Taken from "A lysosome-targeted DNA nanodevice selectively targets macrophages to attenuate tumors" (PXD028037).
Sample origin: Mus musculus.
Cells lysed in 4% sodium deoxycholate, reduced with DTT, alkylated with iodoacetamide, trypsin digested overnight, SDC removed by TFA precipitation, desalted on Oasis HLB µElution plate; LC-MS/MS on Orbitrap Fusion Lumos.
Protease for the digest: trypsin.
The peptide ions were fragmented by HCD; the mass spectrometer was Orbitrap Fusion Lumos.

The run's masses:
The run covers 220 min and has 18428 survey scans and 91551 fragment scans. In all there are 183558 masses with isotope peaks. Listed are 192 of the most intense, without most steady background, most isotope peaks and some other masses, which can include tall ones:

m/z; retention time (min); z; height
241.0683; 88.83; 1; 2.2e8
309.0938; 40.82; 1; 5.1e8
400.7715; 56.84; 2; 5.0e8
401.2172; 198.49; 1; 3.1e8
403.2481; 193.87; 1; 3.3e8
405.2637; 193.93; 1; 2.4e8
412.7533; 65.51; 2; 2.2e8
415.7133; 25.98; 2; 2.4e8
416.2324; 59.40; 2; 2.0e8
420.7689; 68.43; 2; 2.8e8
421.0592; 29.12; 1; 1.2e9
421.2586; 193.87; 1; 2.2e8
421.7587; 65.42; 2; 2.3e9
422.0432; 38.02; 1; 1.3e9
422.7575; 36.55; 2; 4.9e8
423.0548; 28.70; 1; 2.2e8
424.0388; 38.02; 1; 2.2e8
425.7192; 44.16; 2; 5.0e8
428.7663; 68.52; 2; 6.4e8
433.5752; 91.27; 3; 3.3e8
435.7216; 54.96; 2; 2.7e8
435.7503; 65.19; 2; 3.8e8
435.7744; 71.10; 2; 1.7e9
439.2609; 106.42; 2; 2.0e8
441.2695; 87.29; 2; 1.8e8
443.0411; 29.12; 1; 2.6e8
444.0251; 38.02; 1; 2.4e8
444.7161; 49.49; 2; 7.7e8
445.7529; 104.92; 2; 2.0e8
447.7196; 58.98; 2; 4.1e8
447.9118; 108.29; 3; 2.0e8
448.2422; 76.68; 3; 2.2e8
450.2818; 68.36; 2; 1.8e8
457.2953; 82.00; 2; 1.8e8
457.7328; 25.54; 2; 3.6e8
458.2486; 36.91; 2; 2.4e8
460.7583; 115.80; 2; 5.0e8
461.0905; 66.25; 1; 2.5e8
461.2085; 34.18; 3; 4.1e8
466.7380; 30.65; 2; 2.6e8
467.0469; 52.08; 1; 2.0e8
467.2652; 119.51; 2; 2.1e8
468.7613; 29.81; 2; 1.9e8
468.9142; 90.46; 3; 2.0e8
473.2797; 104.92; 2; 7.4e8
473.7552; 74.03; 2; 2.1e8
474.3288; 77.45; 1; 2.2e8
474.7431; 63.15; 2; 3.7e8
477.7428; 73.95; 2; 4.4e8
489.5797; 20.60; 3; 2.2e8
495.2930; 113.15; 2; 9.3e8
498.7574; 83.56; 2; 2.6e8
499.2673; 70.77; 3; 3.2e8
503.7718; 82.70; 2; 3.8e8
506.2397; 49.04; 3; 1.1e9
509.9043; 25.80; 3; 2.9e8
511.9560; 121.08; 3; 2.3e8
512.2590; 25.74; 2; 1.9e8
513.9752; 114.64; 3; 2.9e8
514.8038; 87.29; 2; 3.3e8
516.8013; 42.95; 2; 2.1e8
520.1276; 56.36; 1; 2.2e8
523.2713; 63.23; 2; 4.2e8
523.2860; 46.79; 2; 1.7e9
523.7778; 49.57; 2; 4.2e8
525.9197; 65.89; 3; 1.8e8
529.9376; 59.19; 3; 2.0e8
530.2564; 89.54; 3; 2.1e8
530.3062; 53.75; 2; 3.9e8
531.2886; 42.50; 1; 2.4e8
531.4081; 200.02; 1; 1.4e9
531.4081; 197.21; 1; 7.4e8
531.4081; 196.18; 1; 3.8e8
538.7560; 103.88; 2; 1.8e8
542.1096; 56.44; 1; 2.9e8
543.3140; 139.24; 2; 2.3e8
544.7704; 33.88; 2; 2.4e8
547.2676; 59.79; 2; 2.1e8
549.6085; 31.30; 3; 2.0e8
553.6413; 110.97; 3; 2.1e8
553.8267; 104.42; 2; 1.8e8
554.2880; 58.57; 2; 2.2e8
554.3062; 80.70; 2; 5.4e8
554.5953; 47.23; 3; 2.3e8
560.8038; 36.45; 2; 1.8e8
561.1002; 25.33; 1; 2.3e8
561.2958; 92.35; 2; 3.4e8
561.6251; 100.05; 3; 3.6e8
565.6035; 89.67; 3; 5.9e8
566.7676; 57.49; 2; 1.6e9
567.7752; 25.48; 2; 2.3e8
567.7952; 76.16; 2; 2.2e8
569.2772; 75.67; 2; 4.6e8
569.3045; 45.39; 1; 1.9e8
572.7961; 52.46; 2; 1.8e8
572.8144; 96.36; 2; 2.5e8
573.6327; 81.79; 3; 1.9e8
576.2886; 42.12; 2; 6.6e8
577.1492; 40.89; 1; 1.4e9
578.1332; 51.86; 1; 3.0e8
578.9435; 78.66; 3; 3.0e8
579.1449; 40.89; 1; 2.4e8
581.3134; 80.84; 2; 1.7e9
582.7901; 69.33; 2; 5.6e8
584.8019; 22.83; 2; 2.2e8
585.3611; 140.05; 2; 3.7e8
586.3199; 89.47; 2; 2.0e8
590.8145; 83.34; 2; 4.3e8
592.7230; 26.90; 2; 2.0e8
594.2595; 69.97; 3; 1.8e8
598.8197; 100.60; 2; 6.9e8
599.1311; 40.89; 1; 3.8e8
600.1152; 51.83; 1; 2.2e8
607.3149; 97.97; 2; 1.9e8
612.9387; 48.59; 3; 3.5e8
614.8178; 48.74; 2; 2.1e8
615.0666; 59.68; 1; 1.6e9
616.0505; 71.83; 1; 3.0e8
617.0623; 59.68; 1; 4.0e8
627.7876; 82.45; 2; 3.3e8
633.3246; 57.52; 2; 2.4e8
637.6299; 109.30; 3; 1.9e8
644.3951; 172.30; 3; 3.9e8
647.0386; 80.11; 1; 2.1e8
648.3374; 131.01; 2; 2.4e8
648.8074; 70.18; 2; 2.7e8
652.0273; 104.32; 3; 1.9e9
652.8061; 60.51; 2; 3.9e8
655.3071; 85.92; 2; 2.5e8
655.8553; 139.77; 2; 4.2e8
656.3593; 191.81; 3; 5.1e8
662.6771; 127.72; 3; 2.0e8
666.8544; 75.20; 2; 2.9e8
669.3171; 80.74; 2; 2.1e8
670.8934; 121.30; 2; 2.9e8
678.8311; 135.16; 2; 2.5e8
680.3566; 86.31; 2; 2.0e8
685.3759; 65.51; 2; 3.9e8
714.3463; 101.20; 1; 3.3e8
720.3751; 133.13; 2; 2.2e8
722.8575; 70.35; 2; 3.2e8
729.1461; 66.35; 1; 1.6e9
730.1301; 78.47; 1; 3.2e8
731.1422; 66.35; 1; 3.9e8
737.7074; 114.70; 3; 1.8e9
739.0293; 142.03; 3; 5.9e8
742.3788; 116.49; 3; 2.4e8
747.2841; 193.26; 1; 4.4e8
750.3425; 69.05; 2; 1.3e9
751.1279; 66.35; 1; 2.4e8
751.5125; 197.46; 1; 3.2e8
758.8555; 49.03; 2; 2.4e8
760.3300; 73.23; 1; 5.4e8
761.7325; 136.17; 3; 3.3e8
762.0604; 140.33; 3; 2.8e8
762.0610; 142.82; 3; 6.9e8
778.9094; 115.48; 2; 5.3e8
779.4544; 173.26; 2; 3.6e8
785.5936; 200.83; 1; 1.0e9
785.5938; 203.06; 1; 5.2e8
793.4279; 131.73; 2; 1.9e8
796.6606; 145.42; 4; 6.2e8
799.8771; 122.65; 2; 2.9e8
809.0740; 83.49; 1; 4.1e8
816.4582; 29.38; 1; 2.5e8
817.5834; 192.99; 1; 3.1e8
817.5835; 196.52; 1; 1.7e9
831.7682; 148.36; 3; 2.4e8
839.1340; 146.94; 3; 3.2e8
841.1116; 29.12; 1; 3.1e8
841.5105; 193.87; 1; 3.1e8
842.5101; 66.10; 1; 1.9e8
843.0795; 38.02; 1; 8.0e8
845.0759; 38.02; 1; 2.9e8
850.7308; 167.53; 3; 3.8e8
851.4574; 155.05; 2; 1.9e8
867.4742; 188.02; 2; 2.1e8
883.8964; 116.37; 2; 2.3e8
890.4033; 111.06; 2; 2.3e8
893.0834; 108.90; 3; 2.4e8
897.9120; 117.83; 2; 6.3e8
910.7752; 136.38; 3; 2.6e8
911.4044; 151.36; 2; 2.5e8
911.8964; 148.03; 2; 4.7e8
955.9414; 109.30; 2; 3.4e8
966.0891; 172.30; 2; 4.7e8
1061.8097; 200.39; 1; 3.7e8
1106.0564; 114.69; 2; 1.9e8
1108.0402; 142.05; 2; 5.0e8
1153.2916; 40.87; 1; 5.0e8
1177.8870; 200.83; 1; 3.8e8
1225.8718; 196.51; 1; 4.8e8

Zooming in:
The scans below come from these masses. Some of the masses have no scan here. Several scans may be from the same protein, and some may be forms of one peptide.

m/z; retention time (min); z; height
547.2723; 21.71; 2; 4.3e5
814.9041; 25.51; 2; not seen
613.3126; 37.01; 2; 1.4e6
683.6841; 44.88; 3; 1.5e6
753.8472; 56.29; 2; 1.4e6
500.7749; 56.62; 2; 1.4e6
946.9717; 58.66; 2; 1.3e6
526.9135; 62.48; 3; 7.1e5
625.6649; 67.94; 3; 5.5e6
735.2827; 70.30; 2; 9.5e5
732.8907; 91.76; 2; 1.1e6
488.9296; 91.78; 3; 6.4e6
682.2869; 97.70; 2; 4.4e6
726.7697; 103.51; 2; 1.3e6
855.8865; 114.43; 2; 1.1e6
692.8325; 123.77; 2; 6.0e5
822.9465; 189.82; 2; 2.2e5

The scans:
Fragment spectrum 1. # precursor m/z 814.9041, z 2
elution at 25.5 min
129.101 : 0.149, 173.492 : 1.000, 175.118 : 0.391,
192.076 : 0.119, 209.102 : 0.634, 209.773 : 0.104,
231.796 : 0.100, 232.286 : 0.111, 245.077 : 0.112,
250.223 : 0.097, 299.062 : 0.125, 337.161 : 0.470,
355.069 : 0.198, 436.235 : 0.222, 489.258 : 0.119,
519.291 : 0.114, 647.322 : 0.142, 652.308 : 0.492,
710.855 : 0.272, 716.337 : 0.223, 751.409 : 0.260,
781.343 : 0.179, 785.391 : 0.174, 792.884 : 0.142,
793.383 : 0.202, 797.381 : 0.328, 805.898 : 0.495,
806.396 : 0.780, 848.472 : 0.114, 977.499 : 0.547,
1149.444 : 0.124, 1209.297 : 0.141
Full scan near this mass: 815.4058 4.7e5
Sequence: AHQVTDESLESTRR
Certainty: 99%
What each peak is:
175.118 → y1
519.291 → y4
848.472 → y7
977.499 → y8
489.258 → y8^2+
710.855 → y12^2+
209.102 → b2
337.161 → b3
436.235 → b4
652.308 → b6
781.343 → b7
805.898 → precursor-H2O^2+
806.396 → precursor-NH3^2+
245.077 → int DE

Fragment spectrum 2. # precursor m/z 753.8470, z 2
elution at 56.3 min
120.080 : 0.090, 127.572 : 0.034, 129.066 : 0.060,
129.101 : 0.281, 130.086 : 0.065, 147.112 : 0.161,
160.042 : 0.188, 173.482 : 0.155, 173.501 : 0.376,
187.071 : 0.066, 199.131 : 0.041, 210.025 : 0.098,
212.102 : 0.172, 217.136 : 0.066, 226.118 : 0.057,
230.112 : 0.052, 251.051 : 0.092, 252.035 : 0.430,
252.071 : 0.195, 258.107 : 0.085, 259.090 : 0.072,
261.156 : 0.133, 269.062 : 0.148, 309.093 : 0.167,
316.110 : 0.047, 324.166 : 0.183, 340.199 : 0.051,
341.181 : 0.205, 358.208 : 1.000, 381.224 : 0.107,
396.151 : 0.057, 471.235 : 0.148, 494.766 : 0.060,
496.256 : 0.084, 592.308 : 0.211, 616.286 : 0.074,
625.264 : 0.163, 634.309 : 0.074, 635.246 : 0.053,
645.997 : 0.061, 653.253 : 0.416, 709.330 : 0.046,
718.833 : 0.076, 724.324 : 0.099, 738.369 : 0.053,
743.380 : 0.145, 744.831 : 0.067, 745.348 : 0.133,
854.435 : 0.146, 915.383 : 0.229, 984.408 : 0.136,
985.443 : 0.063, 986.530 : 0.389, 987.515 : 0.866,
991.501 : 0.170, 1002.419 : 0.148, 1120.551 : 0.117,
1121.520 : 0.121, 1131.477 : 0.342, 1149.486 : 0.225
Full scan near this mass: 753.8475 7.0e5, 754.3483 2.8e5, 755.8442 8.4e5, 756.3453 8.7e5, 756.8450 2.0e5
Sequence: AGEEEHVYSFPNK
Certainty: 99%
What each peak is:
147.112 → y1
261.156 → y2
358.208 → y3
592.308 → y5
854.435 → y7
991.501 → y8
496.256 → y8^2+
1120.551 → y9
129.066 → b2
258.107 → b3
653.253 → b6
915.383 → b8
1002.419 → b9
1149.486 → b10
129.101 → y1-H2O
130.086 → y1-NH3
340.199 → y3-H2O
341.181 → y3-NH3
616.286 → y10-H2O^2+
709.330 → y12-H2O^2+
635.246 → b6-H2O
984.408 → b9-H2O
1131.477 → b10-H2O
230.112 → a3
187.071 → int GE
212.102 → int PN
259.090 → int EE
396.151 → int EEH
120.080 → immonium F

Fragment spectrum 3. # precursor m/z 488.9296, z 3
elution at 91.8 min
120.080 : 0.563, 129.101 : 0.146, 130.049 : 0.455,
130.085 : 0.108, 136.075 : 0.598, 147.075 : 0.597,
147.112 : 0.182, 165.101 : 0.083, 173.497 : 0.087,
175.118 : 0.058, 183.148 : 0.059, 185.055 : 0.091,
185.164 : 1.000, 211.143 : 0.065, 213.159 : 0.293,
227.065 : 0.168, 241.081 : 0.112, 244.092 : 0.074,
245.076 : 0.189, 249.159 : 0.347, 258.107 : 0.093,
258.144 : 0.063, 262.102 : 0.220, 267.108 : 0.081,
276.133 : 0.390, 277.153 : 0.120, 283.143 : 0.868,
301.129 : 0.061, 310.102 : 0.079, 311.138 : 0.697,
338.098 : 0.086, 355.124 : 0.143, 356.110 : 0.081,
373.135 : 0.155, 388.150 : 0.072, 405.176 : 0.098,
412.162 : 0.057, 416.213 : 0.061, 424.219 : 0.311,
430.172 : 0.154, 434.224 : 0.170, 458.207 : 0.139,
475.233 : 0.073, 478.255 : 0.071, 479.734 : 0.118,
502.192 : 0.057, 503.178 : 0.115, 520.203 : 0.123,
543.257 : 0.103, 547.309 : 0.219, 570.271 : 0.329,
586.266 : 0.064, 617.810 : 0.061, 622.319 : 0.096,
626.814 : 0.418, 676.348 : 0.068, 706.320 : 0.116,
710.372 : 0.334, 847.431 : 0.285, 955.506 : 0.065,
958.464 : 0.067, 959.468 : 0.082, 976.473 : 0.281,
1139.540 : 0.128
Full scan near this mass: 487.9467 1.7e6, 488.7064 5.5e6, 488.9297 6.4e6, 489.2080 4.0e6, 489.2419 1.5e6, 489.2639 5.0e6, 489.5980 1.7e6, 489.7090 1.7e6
Sequence: LVLYEHYLGTEK
Certainty: 99%
What each peak is:
147.112 → y1
434.224 → y4
547.309 → y5
710.372 → y6
847.431 → y7
424.219 → y7^2+
976.473 → y8
1139.540 → y9
570.271 → y9^2+
626.814 → y10^2+
676.348 → y11^2+
213.159 → b2
129.101 → y1-H2O
130.085 → y1-NH3
258.144 → y2-H2O
416.213 → y4-H2O
958.464 → y8-H2O
479.734 → y8-H2O^2+
617.810 → y10-H2O^2+
185.164 → a2
412.162 → int YEH-H2O
430.172 → int YEH
543.257 → int LYEH
136.075 → immonium Y

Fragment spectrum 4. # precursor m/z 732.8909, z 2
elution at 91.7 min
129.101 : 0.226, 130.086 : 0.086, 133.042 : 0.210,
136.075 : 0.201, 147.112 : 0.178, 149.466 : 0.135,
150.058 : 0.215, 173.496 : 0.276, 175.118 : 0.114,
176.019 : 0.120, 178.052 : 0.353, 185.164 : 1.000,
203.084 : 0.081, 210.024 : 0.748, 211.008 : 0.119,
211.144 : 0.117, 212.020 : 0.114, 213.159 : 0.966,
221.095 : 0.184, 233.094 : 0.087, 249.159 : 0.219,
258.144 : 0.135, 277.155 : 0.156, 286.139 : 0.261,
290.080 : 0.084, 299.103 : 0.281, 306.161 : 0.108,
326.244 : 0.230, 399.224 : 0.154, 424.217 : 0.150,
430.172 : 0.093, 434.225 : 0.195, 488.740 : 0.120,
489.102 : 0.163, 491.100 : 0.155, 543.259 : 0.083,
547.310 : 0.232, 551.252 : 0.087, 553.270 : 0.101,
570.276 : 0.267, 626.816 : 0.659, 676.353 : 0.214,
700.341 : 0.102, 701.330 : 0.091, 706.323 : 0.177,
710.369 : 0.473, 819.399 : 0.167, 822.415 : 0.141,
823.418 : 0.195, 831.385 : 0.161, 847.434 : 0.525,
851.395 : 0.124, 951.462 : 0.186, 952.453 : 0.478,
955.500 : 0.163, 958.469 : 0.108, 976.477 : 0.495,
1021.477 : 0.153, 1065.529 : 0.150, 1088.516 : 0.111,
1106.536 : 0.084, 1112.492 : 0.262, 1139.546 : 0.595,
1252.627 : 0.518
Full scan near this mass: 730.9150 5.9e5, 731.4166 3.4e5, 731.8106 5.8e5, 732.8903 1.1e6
The same neutral mass as scan 3, in a different charge state and at about the same time. Recurring here: scan 3's y6, y7, y7^2+, y8, y9, y9^2+, y10^2+ and y11^2+.
Sequence: LVLYEHYLGTEK
Certainty: 99%
What each peak is:
147.112 → y1
434.225 → y4
547.310 → y5
710.369 → y6
847.434 → y7
424.217 → y7^2+
976.477 → y8
488.740 → y8^2+
1139.546 → y9
570.276 → y9^2+
1252.627 → y10
626.816 → y10^2+
676.353 → y11^2+
213.159 → b2
326.244 → b3
129.101 → y1-H2O
130.086 → y1-NH3
258.144 → y2-H2O
958.469 → y8-H2O
185.164 → a2
249.159 → int LY-CO
277.155 → int LY
430.172 → int YEH
543.259 → int LYEH
136.075 → immonium Y

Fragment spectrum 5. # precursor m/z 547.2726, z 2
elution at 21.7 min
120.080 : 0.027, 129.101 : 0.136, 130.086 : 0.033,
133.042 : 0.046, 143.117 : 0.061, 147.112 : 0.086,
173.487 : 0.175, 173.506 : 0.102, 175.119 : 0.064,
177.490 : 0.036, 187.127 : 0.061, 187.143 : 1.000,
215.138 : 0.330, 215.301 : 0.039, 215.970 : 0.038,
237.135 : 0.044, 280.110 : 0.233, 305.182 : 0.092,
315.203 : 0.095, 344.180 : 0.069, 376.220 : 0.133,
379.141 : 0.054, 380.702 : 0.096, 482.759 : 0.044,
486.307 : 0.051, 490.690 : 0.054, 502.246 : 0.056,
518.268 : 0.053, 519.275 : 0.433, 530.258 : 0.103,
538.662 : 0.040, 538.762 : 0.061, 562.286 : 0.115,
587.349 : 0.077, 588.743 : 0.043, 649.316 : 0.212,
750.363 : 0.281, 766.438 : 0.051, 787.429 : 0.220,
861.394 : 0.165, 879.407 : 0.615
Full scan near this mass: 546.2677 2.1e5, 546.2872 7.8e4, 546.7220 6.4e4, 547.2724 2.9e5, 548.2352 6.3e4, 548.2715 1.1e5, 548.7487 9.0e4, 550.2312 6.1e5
Sequence: TLETSGEAGTK
Certainty: 99%
What each peak is:
147.112 → y1
305.182 → y3
376.220 → y4
562.286 → y6
649.316 → y7
750.363 → y8
879.407 → y9
215.138 → b2
344.180 → b3
129.101 → y1-H2O
130.086 → y1-NH3
861.394 → y9-H2O
187.143 → a2
538.762 → precursor-NH3^2+

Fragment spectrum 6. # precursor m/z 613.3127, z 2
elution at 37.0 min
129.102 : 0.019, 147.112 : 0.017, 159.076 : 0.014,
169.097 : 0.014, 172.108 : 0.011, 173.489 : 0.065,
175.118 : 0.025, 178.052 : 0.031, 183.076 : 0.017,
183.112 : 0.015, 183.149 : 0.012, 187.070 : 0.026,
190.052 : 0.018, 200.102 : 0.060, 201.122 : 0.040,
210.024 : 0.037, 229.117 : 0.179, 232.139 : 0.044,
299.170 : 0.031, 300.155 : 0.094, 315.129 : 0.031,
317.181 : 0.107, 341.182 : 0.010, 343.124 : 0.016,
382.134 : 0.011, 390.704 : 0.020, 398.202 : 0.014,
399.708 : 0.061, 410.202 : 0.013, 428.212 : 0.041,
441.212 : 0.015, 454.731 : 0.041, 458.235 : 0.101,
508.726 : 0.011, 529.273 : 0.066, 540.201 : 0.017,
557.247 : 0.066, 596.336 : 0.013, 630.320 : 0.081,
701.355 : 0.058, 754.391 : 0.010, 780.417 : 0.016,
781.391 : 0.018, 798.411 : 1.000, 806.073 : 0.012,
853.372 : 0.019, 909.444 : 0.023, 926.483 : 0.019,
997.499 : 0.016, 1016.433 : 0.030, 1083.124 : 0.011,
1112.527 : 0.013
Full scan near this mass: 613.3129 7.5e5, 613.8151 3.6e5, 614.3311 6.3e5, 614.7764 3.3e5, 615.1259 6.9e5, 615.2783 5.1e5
Sequence: LDAQPATAPEGR
Certainty: 99%
What each peak is:
175.118 → y1
232.139 → y2
458.235 → y4
529.273 → y5
630.320 → y6
701.355 → y7
798.411 → y8
399.708 → y8^2+
997.499 → y10
1112.527 → y11
229.117 → b2
300.155 → b3
428.212 → b4
441.212 → y4-NH3
781.391 → y8-NH3
390.704 → y8-H2O^2+
909.444 → y9-NH3
454.731 → y9-H2O^2+
410.202 → b4-H2O
201.122 → a2
159.076 → int DA-CO
169.097 → int PA
172.108 → int AQ-CO
187.070 → int DA
200.102 → int AQ
315.129 → int DAQ
341.182 → int PATA
398.202 → int QPAT

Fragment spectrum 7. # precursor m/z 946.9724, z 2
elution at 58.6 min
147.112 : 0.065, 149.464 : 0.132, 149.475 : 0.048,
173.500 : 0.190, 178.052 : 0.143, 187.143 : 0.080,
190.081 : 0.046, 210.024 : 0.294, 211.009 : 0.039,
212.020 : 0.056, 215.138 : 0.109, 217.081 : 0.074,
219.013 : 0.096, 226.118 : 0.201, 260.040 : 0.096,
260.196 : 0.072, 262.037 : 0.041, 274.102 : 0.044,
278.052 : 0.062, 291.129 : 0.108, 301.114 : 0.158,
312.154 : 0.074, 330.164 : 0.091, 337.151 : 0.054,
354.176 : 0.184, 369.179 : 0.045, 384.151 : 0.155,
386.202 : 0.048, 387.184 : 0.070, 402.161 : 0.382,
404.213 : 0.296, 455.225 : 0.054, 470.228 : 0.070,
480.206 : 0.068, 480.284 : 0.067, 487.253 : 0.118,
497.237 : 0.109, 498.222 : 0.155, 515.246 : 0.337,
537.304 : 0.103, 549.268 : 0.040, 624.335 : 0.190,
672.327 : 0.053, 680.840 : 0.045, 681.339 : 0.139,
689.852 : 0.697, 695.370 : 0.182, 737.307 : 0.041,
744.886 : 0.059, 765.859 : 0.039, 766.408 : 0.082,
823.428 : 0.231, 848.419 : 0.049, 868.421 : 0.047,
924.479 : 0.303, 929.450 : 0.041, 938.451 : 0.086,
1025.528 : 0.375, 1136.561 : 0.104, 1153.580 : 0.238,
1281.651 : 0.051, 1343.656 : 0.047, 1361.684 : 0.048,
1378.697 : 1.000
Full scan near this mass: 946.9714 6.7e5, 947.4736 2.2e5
Sequence: ITN[Deamidated]GQPQQTTGAASGGYIK
Certainty: 98%
What each peak is:
147.112 → y1
260.196 → y2
480.284 → y4
537.304 → y5
624.335 → y6
695.370 → y7
766.408 → y8
823.428 → y9
924.479 → y10
1025.528 → y11
1153.580 → y12
1281.651 → y13
1378.697 → y14
689.852 → y14^2+
215.138 → b2
330.164 → b3
387.184 → b4
515.246 → b5
868.421 → b8
1136.561 → y12-NH3
1361.684 → y14-NH3
680.840 → y14-H2O^2+
681.339 → y14-NH3^2+
744.886 → y15-H2O^2+
312.154 → b3-H2O
369.179 → b4-H2O
497.237 → b5-H2O
498.222 → b5-NH3
187.143 → a2
487.253 → a5
938.451 → precursor-NH3^2+
217.081 → int TN[Deamidated]
226.118 → int QP
274.102 → int TN[Deamidated]G
301.114 → int N[Deamidated]GQ
354.176 → int QPQ
402.161 → int TN[Deamidated]GQ
455.225 → int PQQT

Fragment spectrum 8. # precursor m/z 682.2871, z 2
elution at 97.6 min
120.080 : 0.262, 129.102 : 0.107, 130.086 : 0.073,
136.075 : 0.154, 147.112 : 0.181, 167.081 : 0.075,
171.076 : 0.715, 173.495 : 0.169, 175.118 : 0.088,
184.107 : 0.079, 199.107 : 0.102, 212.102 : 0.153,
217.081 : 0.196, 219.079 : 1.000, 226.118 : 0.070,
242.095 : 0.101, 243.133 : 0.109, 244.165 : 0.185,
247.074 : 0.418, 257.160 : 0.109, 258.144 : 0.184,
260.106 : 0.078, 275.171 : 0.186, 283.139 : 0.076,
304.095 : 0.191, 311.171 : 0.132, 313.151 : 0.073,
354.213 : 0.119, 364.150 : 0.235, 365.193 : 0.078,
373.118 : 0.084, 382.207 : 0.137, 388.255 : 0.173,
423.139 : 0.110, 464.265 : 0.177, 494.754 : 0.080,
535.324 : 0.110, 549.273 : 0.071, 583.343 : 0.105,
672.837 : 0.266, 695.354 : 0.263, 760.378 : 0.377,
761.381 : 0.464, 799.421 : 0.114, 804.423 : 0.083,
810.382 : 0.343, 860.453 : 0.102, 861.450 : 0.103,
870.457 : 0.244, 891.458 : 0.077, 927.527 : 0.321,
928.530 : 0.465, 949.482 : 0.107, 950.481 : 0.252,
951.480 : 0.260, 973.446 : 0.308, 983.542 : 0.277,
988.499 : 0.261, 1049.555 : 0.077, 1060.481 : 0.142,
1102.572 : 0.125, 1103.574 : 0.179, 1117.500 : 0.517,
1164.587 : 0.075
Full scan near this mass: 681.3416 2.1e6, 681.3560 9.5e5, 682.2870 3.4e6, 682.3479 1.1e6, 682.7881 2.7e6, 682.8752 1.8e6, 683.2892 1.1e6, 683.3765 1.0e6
Sequence: DMGSYDC[Carbamidomethyl]FIQK
Certainty: 99%
What each peak is:
147.112 → y1
275.171 → y2
388.255 → y3
535.324 → y4
695.354 → y5
810.382 → y6
973.446 → y7
1060.481 → y8
1117.500 → y9
247.074 → b2
304.095 → b3
129.102 → y1-H2O
130.086 → y1-NH3
257.160 → y2-H2O
258.144 → y2-NH3
373.118 → b4-H2O
219.079 → a2
120.080 → immonium F
136.075 → immonium Y
Further peaks fit a co-eluting peptide: APNVLASEPEIPK, 2+, precursor 682.88. Ions: y2 244.165, b3 283.139, b4 382.207, y5 583.343, y7 799.421, y8 870.457, y9 983.542

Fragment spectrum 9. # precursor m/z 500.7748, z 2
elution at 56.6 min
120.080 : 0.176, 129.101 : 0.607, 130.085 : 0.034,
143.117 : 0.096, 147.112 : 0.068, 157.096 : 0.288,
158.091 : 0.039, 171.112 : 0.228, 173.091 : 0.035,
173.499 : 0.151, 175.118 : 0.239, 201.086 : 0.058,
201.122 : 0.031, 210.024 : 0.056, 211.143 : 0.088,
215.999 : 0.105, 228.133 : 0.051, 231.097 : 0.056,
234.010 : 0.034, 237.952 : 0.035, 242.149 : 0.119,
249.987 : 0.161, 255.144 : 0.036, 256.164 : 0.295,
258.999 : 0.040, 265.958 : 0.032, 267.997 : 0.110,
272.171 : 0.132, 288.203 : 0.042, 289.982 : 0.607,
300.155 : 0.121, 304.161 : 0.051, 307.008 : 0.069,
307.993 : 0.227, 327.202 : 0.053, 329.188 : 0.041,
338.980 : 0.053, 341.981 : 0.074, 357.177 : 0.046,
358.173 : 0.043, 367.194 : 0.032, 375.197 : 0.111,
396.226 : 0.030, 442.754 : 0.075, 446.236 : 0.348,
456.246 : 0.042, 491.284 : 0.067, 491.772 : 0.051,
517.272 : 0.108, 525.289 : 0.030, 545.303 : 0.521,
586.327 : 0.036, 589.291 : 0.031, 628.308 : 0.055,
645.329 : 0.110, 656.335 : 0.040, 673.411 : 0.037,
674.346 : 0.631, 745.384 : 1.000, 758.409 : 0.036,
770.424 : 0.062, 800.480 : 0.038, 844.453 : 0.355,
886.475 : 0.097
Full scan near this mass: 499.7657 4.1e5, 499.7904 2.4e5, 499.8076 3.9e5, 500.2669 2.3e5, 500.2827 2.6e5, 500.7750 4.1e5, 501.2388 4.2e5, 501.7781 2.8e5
Sequence: GVVAEVAAER
Certainty: 99%
What each peak is:
175.118 → y1
304.161 → y2
375.197 → y3
446.236 → y4
545.303 → y5
674.346 → y6
745.384 → y7
844.453 → y8
157.096 → b2
256.164 → b3
327.202 → b4
456.246 → b5
158.091 → y1-NH3
358.173 → y3-NH3
656.335 → y6-H2O
129.101 → a2
491.772 → precursor-H2O^2+
143.117 → int VA-CO
171.112 → int VA
173.091 → int AE-CO
201.086 → int AE
242.149 → int VAA
300.155 → int VAE

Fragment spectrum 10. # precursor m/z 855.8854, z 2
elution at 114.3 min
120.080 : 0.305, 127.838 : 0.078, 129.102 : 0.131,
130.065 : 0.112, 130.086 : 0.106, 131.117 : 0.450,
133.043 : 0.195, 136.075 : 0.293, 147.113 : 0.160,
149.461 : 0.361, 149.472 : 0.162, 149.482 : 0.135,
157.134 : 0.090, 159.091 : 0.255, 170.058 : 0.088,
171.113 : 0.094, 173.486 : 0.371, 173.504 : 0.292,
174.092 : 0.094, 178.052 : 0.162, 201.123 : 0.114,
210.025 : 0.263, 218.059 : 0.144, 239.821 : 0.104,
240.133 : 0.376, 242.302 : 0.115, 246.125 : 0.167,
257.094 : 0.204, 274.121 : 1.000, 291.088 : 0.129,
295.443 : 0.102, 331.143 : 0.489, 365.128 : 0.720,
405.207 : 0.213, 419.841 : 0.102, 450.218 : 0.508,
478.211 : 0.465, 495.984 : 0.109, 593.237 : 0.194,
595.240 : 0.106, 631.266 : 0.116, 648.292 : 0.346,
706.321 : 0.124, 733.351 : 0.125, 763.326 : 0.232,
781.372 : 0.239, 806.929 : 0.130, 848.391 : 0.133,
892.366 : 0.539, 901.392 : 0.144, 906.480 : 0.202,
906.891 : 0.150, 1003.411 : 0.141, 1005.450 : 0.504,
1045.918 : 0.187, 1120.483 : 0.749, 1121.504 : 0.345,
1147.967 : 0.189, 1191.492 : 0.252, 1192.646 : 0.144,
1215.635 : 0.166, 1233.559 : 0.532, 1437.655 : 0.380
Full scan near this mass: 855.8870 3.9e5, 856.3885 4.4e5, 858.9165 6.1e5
Sequence: IC[Carbamidomethyl]GFLDIEDNENSGK
Certainty: 99%
What each peak is:
147.113 → y1
405.207 → y4
648.292 → y6
763.326 → y7
892.366 → y8
1005.450 → y9
1120.483 → y10
1233.559 → y11
1437.655 → y13
274.121 → b2
331.143 → b3
478.211 → b4
706.321 → b6
129.102 → y1-H2O
130.086 → y1-NH3
631.266 → y6-NH3
246.125 → a2
450.218 → a4
218.059 → int C[Carbamidomethyl]G
365.128 → int C[Carbamidomethyl]GF
120.080 → immonium F
133.043 → immonium C(cam)

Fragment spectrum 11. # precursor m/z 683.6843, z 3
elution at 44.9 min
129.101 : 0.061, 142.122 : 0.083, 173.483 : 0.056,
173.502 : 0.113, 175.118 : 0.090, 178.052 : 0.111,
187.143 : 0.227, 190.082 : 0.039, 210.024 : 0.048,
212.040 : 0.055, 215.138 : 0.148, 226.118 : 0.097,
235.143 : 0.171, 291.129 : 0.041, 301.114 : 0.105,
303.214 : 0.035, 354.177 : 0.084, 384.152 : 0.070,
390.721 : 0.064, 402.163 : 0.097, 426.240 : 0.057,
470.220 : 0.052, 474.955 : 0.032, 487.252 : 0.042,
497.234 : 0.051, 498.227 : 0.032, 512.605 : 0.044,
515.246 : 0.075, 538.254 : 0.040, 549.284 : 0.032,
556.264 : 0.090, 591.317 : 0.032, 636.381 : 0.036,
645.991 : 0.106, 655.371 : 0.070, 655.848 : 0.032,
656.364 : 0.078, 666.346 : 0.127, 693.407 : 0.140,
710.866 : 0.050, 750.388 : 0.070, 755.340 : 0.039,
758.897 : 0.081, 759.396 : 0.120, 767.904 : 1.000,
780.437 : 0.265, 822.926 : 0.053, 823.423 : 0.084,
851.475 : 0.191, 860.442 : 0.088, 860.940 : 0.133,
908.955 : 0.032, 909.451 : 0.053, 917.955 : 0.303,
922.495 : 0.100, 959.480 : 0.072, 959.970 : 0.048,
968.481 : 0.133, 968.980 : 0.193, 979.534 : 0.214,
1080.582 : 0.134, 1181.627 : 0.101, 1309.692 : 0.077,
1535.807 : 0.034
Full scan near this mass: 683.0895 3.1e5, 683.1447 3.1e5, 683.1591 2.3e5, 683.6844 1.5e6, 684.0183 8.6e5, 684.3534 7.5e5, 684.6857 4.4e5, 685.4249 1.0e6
Relative to scan 7, this peptide measures about 156.10 Da heavier. Recurring here: scan 7's b2 and b5. Shifted by that mass: scan 7's y1 to 303.214 (y2 here), y4 to 636.381 (y5 here), y5 to 693.407 (y6 here), y6 to 780.437 (y7 here), y7 to 851.475 (y8 here).
Sequence: ITN[Deamidated]GQPQQTTGAASGGYIKR
Certainty: 98%
What each peak is:
175.118 → y1
303.214 → y2
636.381 → y5
693.407 → y6
780.437 → y7
390.721 → y7^2+
851.475 → y8
426.240 → y8^2+
979.534 → y10
1080.582 → y11
1181.627 → y12
591.317 → y12^2+
1309.692 → y13
767.904 → y15^2+
860.442 → y17^2+
917.955 → y18^2+
968.481 → y19^2+
645.991 → y19^3+
215.138 → b2
515.246 → b5
710.866 → y14-NH3^2+
758.897 → y15-H2O^2+
759.396 → y15-NH3^2+
822.926 → y16-H2O^2+
823.423 → y16-NH3^2+
908.955 → y18-H2O^2+
909.451 → y18-NH3^2+
959.480 → y19-H2O^2+
959.970 → y19-NH3^2+
497.234 → b5-H2O
187.143 → a2
487.252 → a5
226.118 → int QP
301.114 → int N[Deamidated]GQ
354.177 → int QPQ
402.163 → int TN[Deamidated]GQ
860.940 → y17^2+ M+1
968.980 → y19^2+ M+1

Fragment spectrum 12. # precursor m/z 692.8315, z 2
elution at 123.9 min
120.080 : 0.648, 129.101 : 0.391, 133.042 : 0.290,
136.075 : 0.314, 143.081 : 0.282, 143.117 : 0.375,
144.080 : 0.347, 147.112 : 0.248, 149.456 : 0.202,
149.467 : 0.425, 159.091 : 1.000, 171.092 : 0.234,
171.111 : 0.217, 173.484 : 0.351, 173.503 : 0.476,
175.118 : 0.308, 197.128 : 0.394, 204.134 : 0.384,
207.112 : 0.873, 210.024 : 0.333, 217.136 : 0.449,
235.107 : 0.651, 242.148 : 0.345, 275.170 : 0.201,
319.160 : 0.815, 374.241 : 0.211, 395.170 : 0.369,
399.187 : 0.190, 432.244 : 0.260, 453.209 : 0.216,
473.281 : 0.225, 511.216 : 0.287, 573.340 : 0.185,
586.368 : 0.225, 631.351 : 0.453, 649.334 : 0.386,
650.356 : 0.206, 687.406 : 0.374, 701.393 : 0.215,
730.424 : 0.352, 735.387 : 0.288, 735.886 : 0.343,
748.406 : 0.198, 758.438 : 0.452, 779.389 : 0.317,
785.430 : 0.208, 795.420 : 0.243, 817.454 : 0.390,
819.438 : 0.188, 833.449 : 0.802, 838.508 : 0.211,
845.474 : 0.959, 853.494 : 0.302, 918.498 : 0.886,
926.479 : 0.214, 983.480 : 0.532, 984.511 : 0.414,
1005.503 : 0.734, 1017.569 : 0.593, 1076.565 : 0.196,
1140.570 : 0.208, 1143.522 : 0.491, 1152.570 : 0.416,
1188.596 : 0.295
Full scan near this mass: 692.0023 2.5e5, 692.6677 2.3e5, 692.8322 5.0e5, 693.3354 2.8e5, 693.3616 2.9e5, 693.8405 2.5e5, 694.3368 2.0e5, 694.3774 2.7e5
Sequence: AAVC[Carbamidomethyl]GFEAFIN[Deamidated]GK
Certainty: 99%
What each peak is:
147.112 → y1
204.134 → y2
319.160 → y3
432.244 → y4
650.356 → y6
779.389 → y7
983.480 → y9
1143.522 → y10
143.081 → b2
242.148 → b3
129.101 → y1-H2O
120.080 → immonium F
133.042 → immonium C(cam)

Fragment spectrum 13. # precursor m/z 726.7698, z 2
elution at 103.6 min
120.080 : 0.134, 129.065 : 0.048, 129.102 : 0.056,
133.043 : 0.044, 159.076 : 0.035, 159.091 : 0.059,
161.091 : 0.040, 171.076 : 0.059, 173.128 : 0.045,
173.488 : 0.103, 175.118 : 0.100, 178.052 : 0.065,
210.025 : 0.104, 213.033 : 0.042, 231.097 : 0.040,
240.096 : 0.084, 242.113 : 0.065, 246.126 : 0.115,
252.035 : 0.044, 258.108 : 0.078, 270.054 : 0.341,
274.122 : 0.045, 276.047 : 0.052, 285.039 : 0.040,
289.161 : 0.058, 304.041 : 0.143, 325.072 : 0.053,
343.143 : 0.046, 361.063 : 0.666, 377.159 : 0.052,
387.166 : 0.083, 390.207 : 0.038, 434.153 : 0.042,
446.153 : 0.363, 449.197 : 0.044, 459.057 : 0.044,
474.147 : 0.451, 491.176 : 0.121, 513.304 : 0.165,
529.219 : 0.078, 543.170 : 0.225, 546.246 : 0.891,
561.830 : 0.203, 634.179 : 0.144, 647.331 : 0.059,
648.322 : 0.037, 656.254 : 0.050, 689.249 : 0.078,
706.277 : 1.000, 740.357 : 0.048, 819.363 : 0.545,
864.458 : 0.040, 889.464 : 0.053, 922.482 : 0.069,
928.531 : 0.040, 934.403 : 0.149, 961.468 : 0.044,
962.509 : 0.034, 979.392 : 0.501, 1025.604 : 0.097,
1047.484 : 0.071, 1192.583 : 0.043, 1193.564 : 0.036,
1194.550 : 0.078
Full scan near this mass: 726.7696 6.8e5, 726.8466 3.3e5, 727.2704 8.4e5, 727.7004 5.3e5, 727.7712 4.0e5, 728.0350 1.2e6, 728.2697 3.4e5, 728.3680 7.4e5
Sequence: C[Pyro-carbamidomethyl]C[Carbamidomethyl]GLC[Carbamidomethyl]IC[Carbamidomethyl]PC[Carbamidomethyl]NR
Certainty: 90%
What each peak is:
175.118 → y1
289.161 → y2
449.197 → y3
546.246 → y4
706.277 → y5
819.363 → y6
979.392 → y7
304.041 → b2
361.063 → b3
474.147 → b4
634.179 → b5
529.219 → y4-NH3
689.249 → y5-NH3
276.047 → a2
446.153 → a4
246.126 → int LC[Carbamidomethyl]-CO
274.122 → int LC[Carbamidomethyl]
434.153 → int C[Carbamidomethyl]IC[Carbamidomethyl]
491.176 → int C[Carbamidomethyl]GLC[Carbamidomethyl]
133.043 → immonium C(cam)

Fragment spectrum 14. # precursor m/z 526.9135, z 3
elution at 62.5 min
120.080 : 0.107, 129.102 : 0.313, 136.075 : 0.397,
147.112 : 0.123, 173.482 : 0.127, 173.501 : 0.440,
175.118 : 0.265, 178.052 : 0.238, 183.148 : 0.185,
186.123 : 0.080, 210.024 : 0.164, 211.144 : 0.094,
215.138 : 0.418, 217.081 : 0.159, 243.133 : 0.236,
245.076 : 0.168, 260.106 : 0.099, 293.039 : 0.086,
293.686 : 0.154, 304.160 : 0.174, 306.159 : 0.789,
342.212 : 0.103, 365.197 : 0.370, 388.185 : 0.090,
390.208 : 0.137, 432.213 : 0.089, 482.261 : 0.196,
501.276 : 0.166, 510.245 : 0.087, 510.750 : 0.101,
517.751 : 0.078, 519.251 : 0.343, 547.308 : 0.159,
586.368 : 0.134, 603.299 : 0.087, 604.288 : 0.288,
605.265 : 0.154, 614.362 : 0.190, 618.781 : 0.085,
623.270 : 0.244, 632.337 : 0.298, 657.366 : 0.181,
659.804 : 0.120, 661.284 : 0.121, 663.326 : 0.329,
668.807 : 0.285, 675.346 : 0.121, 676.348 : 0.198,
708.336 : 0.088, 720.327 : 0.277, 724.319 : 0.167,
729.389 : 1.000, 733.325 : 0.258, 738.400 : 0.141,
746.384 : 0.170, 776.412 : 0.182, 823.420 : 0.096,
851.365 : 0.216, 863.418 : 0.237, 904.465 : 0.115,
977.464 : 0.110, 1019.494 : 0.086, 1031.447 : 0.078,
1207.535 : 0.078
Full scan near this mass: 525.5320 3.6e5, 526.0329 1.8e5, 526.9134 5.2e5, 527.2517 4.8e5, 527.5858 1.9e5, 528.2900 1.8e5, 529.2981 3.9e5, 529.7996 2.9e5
Sequence: IEEGMDQINKDMR
Certainty: 99%
What each peak is:
175.118 → y1
306.159 → y2
663.326 → y5
776.412 → y6
904.465 → y7
1019.494 → y8
510.245 → y8^2+
1207.535 → y10
604.288 → y10^2+
668.807 → y11^2+
733.325 → y12^2+
243.133 → b2
659.804 → y11-H2O^2+
724.319 → y12-H2O^2+
215.138 → a2
510.750 → y8^2+ M+1
Further peaks fit a co-eluting peptide: SEKYDPMPLESQR, 3+, precursor 527.25. Ions: b2 217.081, y3 390.208, y4 519.251, b5 623.270, y5 632.337, y6 729.389, b7 851.365

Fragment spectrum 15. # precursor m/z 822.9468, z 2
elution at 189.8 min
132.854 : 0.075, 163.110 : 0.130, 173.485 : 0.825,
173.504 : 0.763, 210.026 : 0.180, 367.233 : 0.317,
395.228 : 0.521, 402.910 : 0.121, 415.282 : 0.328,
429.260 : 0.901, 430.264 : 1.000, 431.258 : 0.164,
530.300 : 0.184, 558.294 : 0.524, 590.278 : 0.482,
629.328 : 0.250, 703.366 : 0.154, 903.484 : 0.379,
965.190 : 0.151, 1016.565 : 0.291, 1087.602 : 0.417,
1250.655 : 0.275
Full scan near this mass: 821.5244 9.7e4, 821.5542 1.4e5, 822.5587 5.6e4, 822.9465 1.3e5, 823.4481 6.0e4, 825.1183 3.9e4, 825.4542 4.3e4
Sequence: [Gln->pyro-Glu]-QVALYALSLLGEEQK
Certainty: 90%
What each peak is:
590.278 → y5
703.366 → y6
903.484 → y8
1016.565 → y9
1087.602 → y10
1250.655 → y11
395.228 → b4
558.294 → b5
629.328 → b6
367.233 → a4
530.300 → a5

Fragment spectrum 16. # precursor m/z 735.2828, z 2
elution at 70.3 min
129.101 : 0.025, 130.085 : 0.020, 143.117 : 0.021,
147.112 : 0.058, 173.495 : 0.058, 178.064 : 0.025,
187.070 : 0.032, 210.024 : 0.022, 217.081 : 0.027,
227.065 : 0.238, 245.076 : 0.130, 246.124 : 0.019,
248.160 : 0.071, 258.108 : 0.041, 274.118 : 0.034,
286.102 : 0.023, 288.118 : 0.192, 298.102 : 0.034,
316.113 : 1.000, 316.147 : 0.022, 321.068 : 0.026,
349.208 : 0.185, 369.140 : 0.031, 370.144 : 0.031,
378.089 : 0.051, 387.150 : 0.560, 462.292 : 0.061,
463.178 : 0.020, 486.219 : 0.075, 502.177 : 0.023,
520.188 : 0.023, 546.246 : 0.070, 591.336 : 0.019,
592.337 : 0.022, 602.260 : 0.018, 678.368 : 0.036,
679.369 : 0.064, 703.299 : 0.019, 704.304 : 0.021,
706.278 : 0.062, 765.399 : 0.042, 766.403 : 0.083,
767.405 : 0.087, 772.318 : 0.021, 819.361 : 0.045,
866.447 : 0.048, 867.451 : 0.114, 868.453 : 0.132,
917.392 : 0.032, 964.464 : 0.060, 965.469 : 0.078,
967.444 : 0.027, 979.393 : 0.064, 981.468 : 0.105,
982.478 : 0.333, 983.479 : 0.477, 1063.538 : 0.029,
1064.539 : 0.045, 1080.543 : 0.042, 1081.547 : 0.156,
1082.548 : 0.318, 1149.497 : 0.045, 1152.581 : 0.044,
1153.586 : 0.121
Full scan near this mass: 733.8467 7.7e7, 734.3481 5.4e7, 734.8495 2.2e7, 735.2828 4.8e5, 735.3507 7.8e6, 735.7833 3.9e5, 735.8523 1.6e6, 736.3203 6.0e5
Relative to scan 13, this peptide measures about 17.03 Da heavier. Shared peaks include scan 13's y4, y5, y6 and y7. Moved by the same mass: that scan's b2 to 321.068, b3 to 378.089.
Sequence: C[Carbamidomethyl]C[Carbamidomethyl]GLC[Carbamidomethyl]IC[Carbamidomethyl]PC[Carbamidomethyl]NR
Certainty: 90%
What each peak is:
546.246 → y4
706.278 → y5
819.361 → y6
979.393 → y7
1149.497 → y9
321.068 → b2
378.089 → b3

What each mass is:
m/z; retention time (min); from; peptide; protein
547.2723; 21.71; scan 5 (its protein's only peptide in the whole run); TLETSGEAGTK; Hps6 (rests on one peptide)
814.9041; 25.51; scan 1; AHQVTDESLESTRR; Snap23
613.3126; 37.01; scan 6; LDAQPATAPEGR; Tnfaip2
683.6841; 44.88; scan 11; ITN[Deamidated]GQPQQTTGAASGGYIKR; Snap23
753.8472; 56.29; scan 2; AGEEEHVYSFPNK; Pxn
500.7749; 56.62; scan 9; GVVAEVAAER; Tnfaip2
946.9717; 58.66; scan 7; ITN[Deamidated]GQPQQTTGAASGGYIK; Snap23
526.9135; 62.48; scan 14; IEEGMDQINKDMR; Snap23
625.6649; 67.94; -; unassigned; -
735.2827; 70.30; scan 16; C[Carbamidomethyl]C[Carbamidomethyl]GLC[Carbamidomethyl]IC[Carbamidomethyl]PC[Carbamidomethyl]NR; Snap23
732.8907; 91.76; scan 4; LVLYEHYLGTEK; Cd86
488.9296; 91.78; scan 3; LVLYEHYLGTEK; Cd86
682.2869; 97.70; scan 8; DMGSYDC[Carbamidomethyl]FIQK; Cd86
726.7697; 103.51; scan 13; C[Pyro-carbamidomethyl]C[Carbamidomethyl]GLC[Carbamidomethyl]IC[Carbamidomethyl]PC[Carbamidomethyl]NR; Snap23
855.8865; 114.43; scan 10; IC[Carbamidomethyl]GFLDIEDNENSGK; Plekha2
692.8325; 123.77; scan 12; AAVC[Carbamidomethyl]GFEAFIN[Deamidated]GK; Parp4
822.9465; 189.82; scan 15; [Gln->pyro-Glu]-QVALYALSLLGEEQK; Parp4

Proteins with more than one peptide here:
- Scans 1, 7, 11, 13, 14 and 16: 5 peptides of Synaptosomal-associated protein 23 (Snap23, O09044). These scans cover residues 13-26, 55-67, 79-89 and 122-141 of its 210 residues.
- Scans 3, 4 and 8: 2 peptides of T-lymphocyte activation antigen CD86 (Cd86, P42082). These scans cover residues 63-74 and 104-114 of its 309 residues.
- Scans 6 and 9: 2 peptides of Tumor necrosis factor alpha-induced protein 2 (Tnfaip2, Q61333). These scans cover residues 226-247 of its 691 residues.
- Scans 12 and 15: 2 peptides of Protein mono-ADP-ribosyltransferase PARP4 (Parp4, E9PYK3). These scans cover residues 658-670 and 890-904 of its 1969 residues.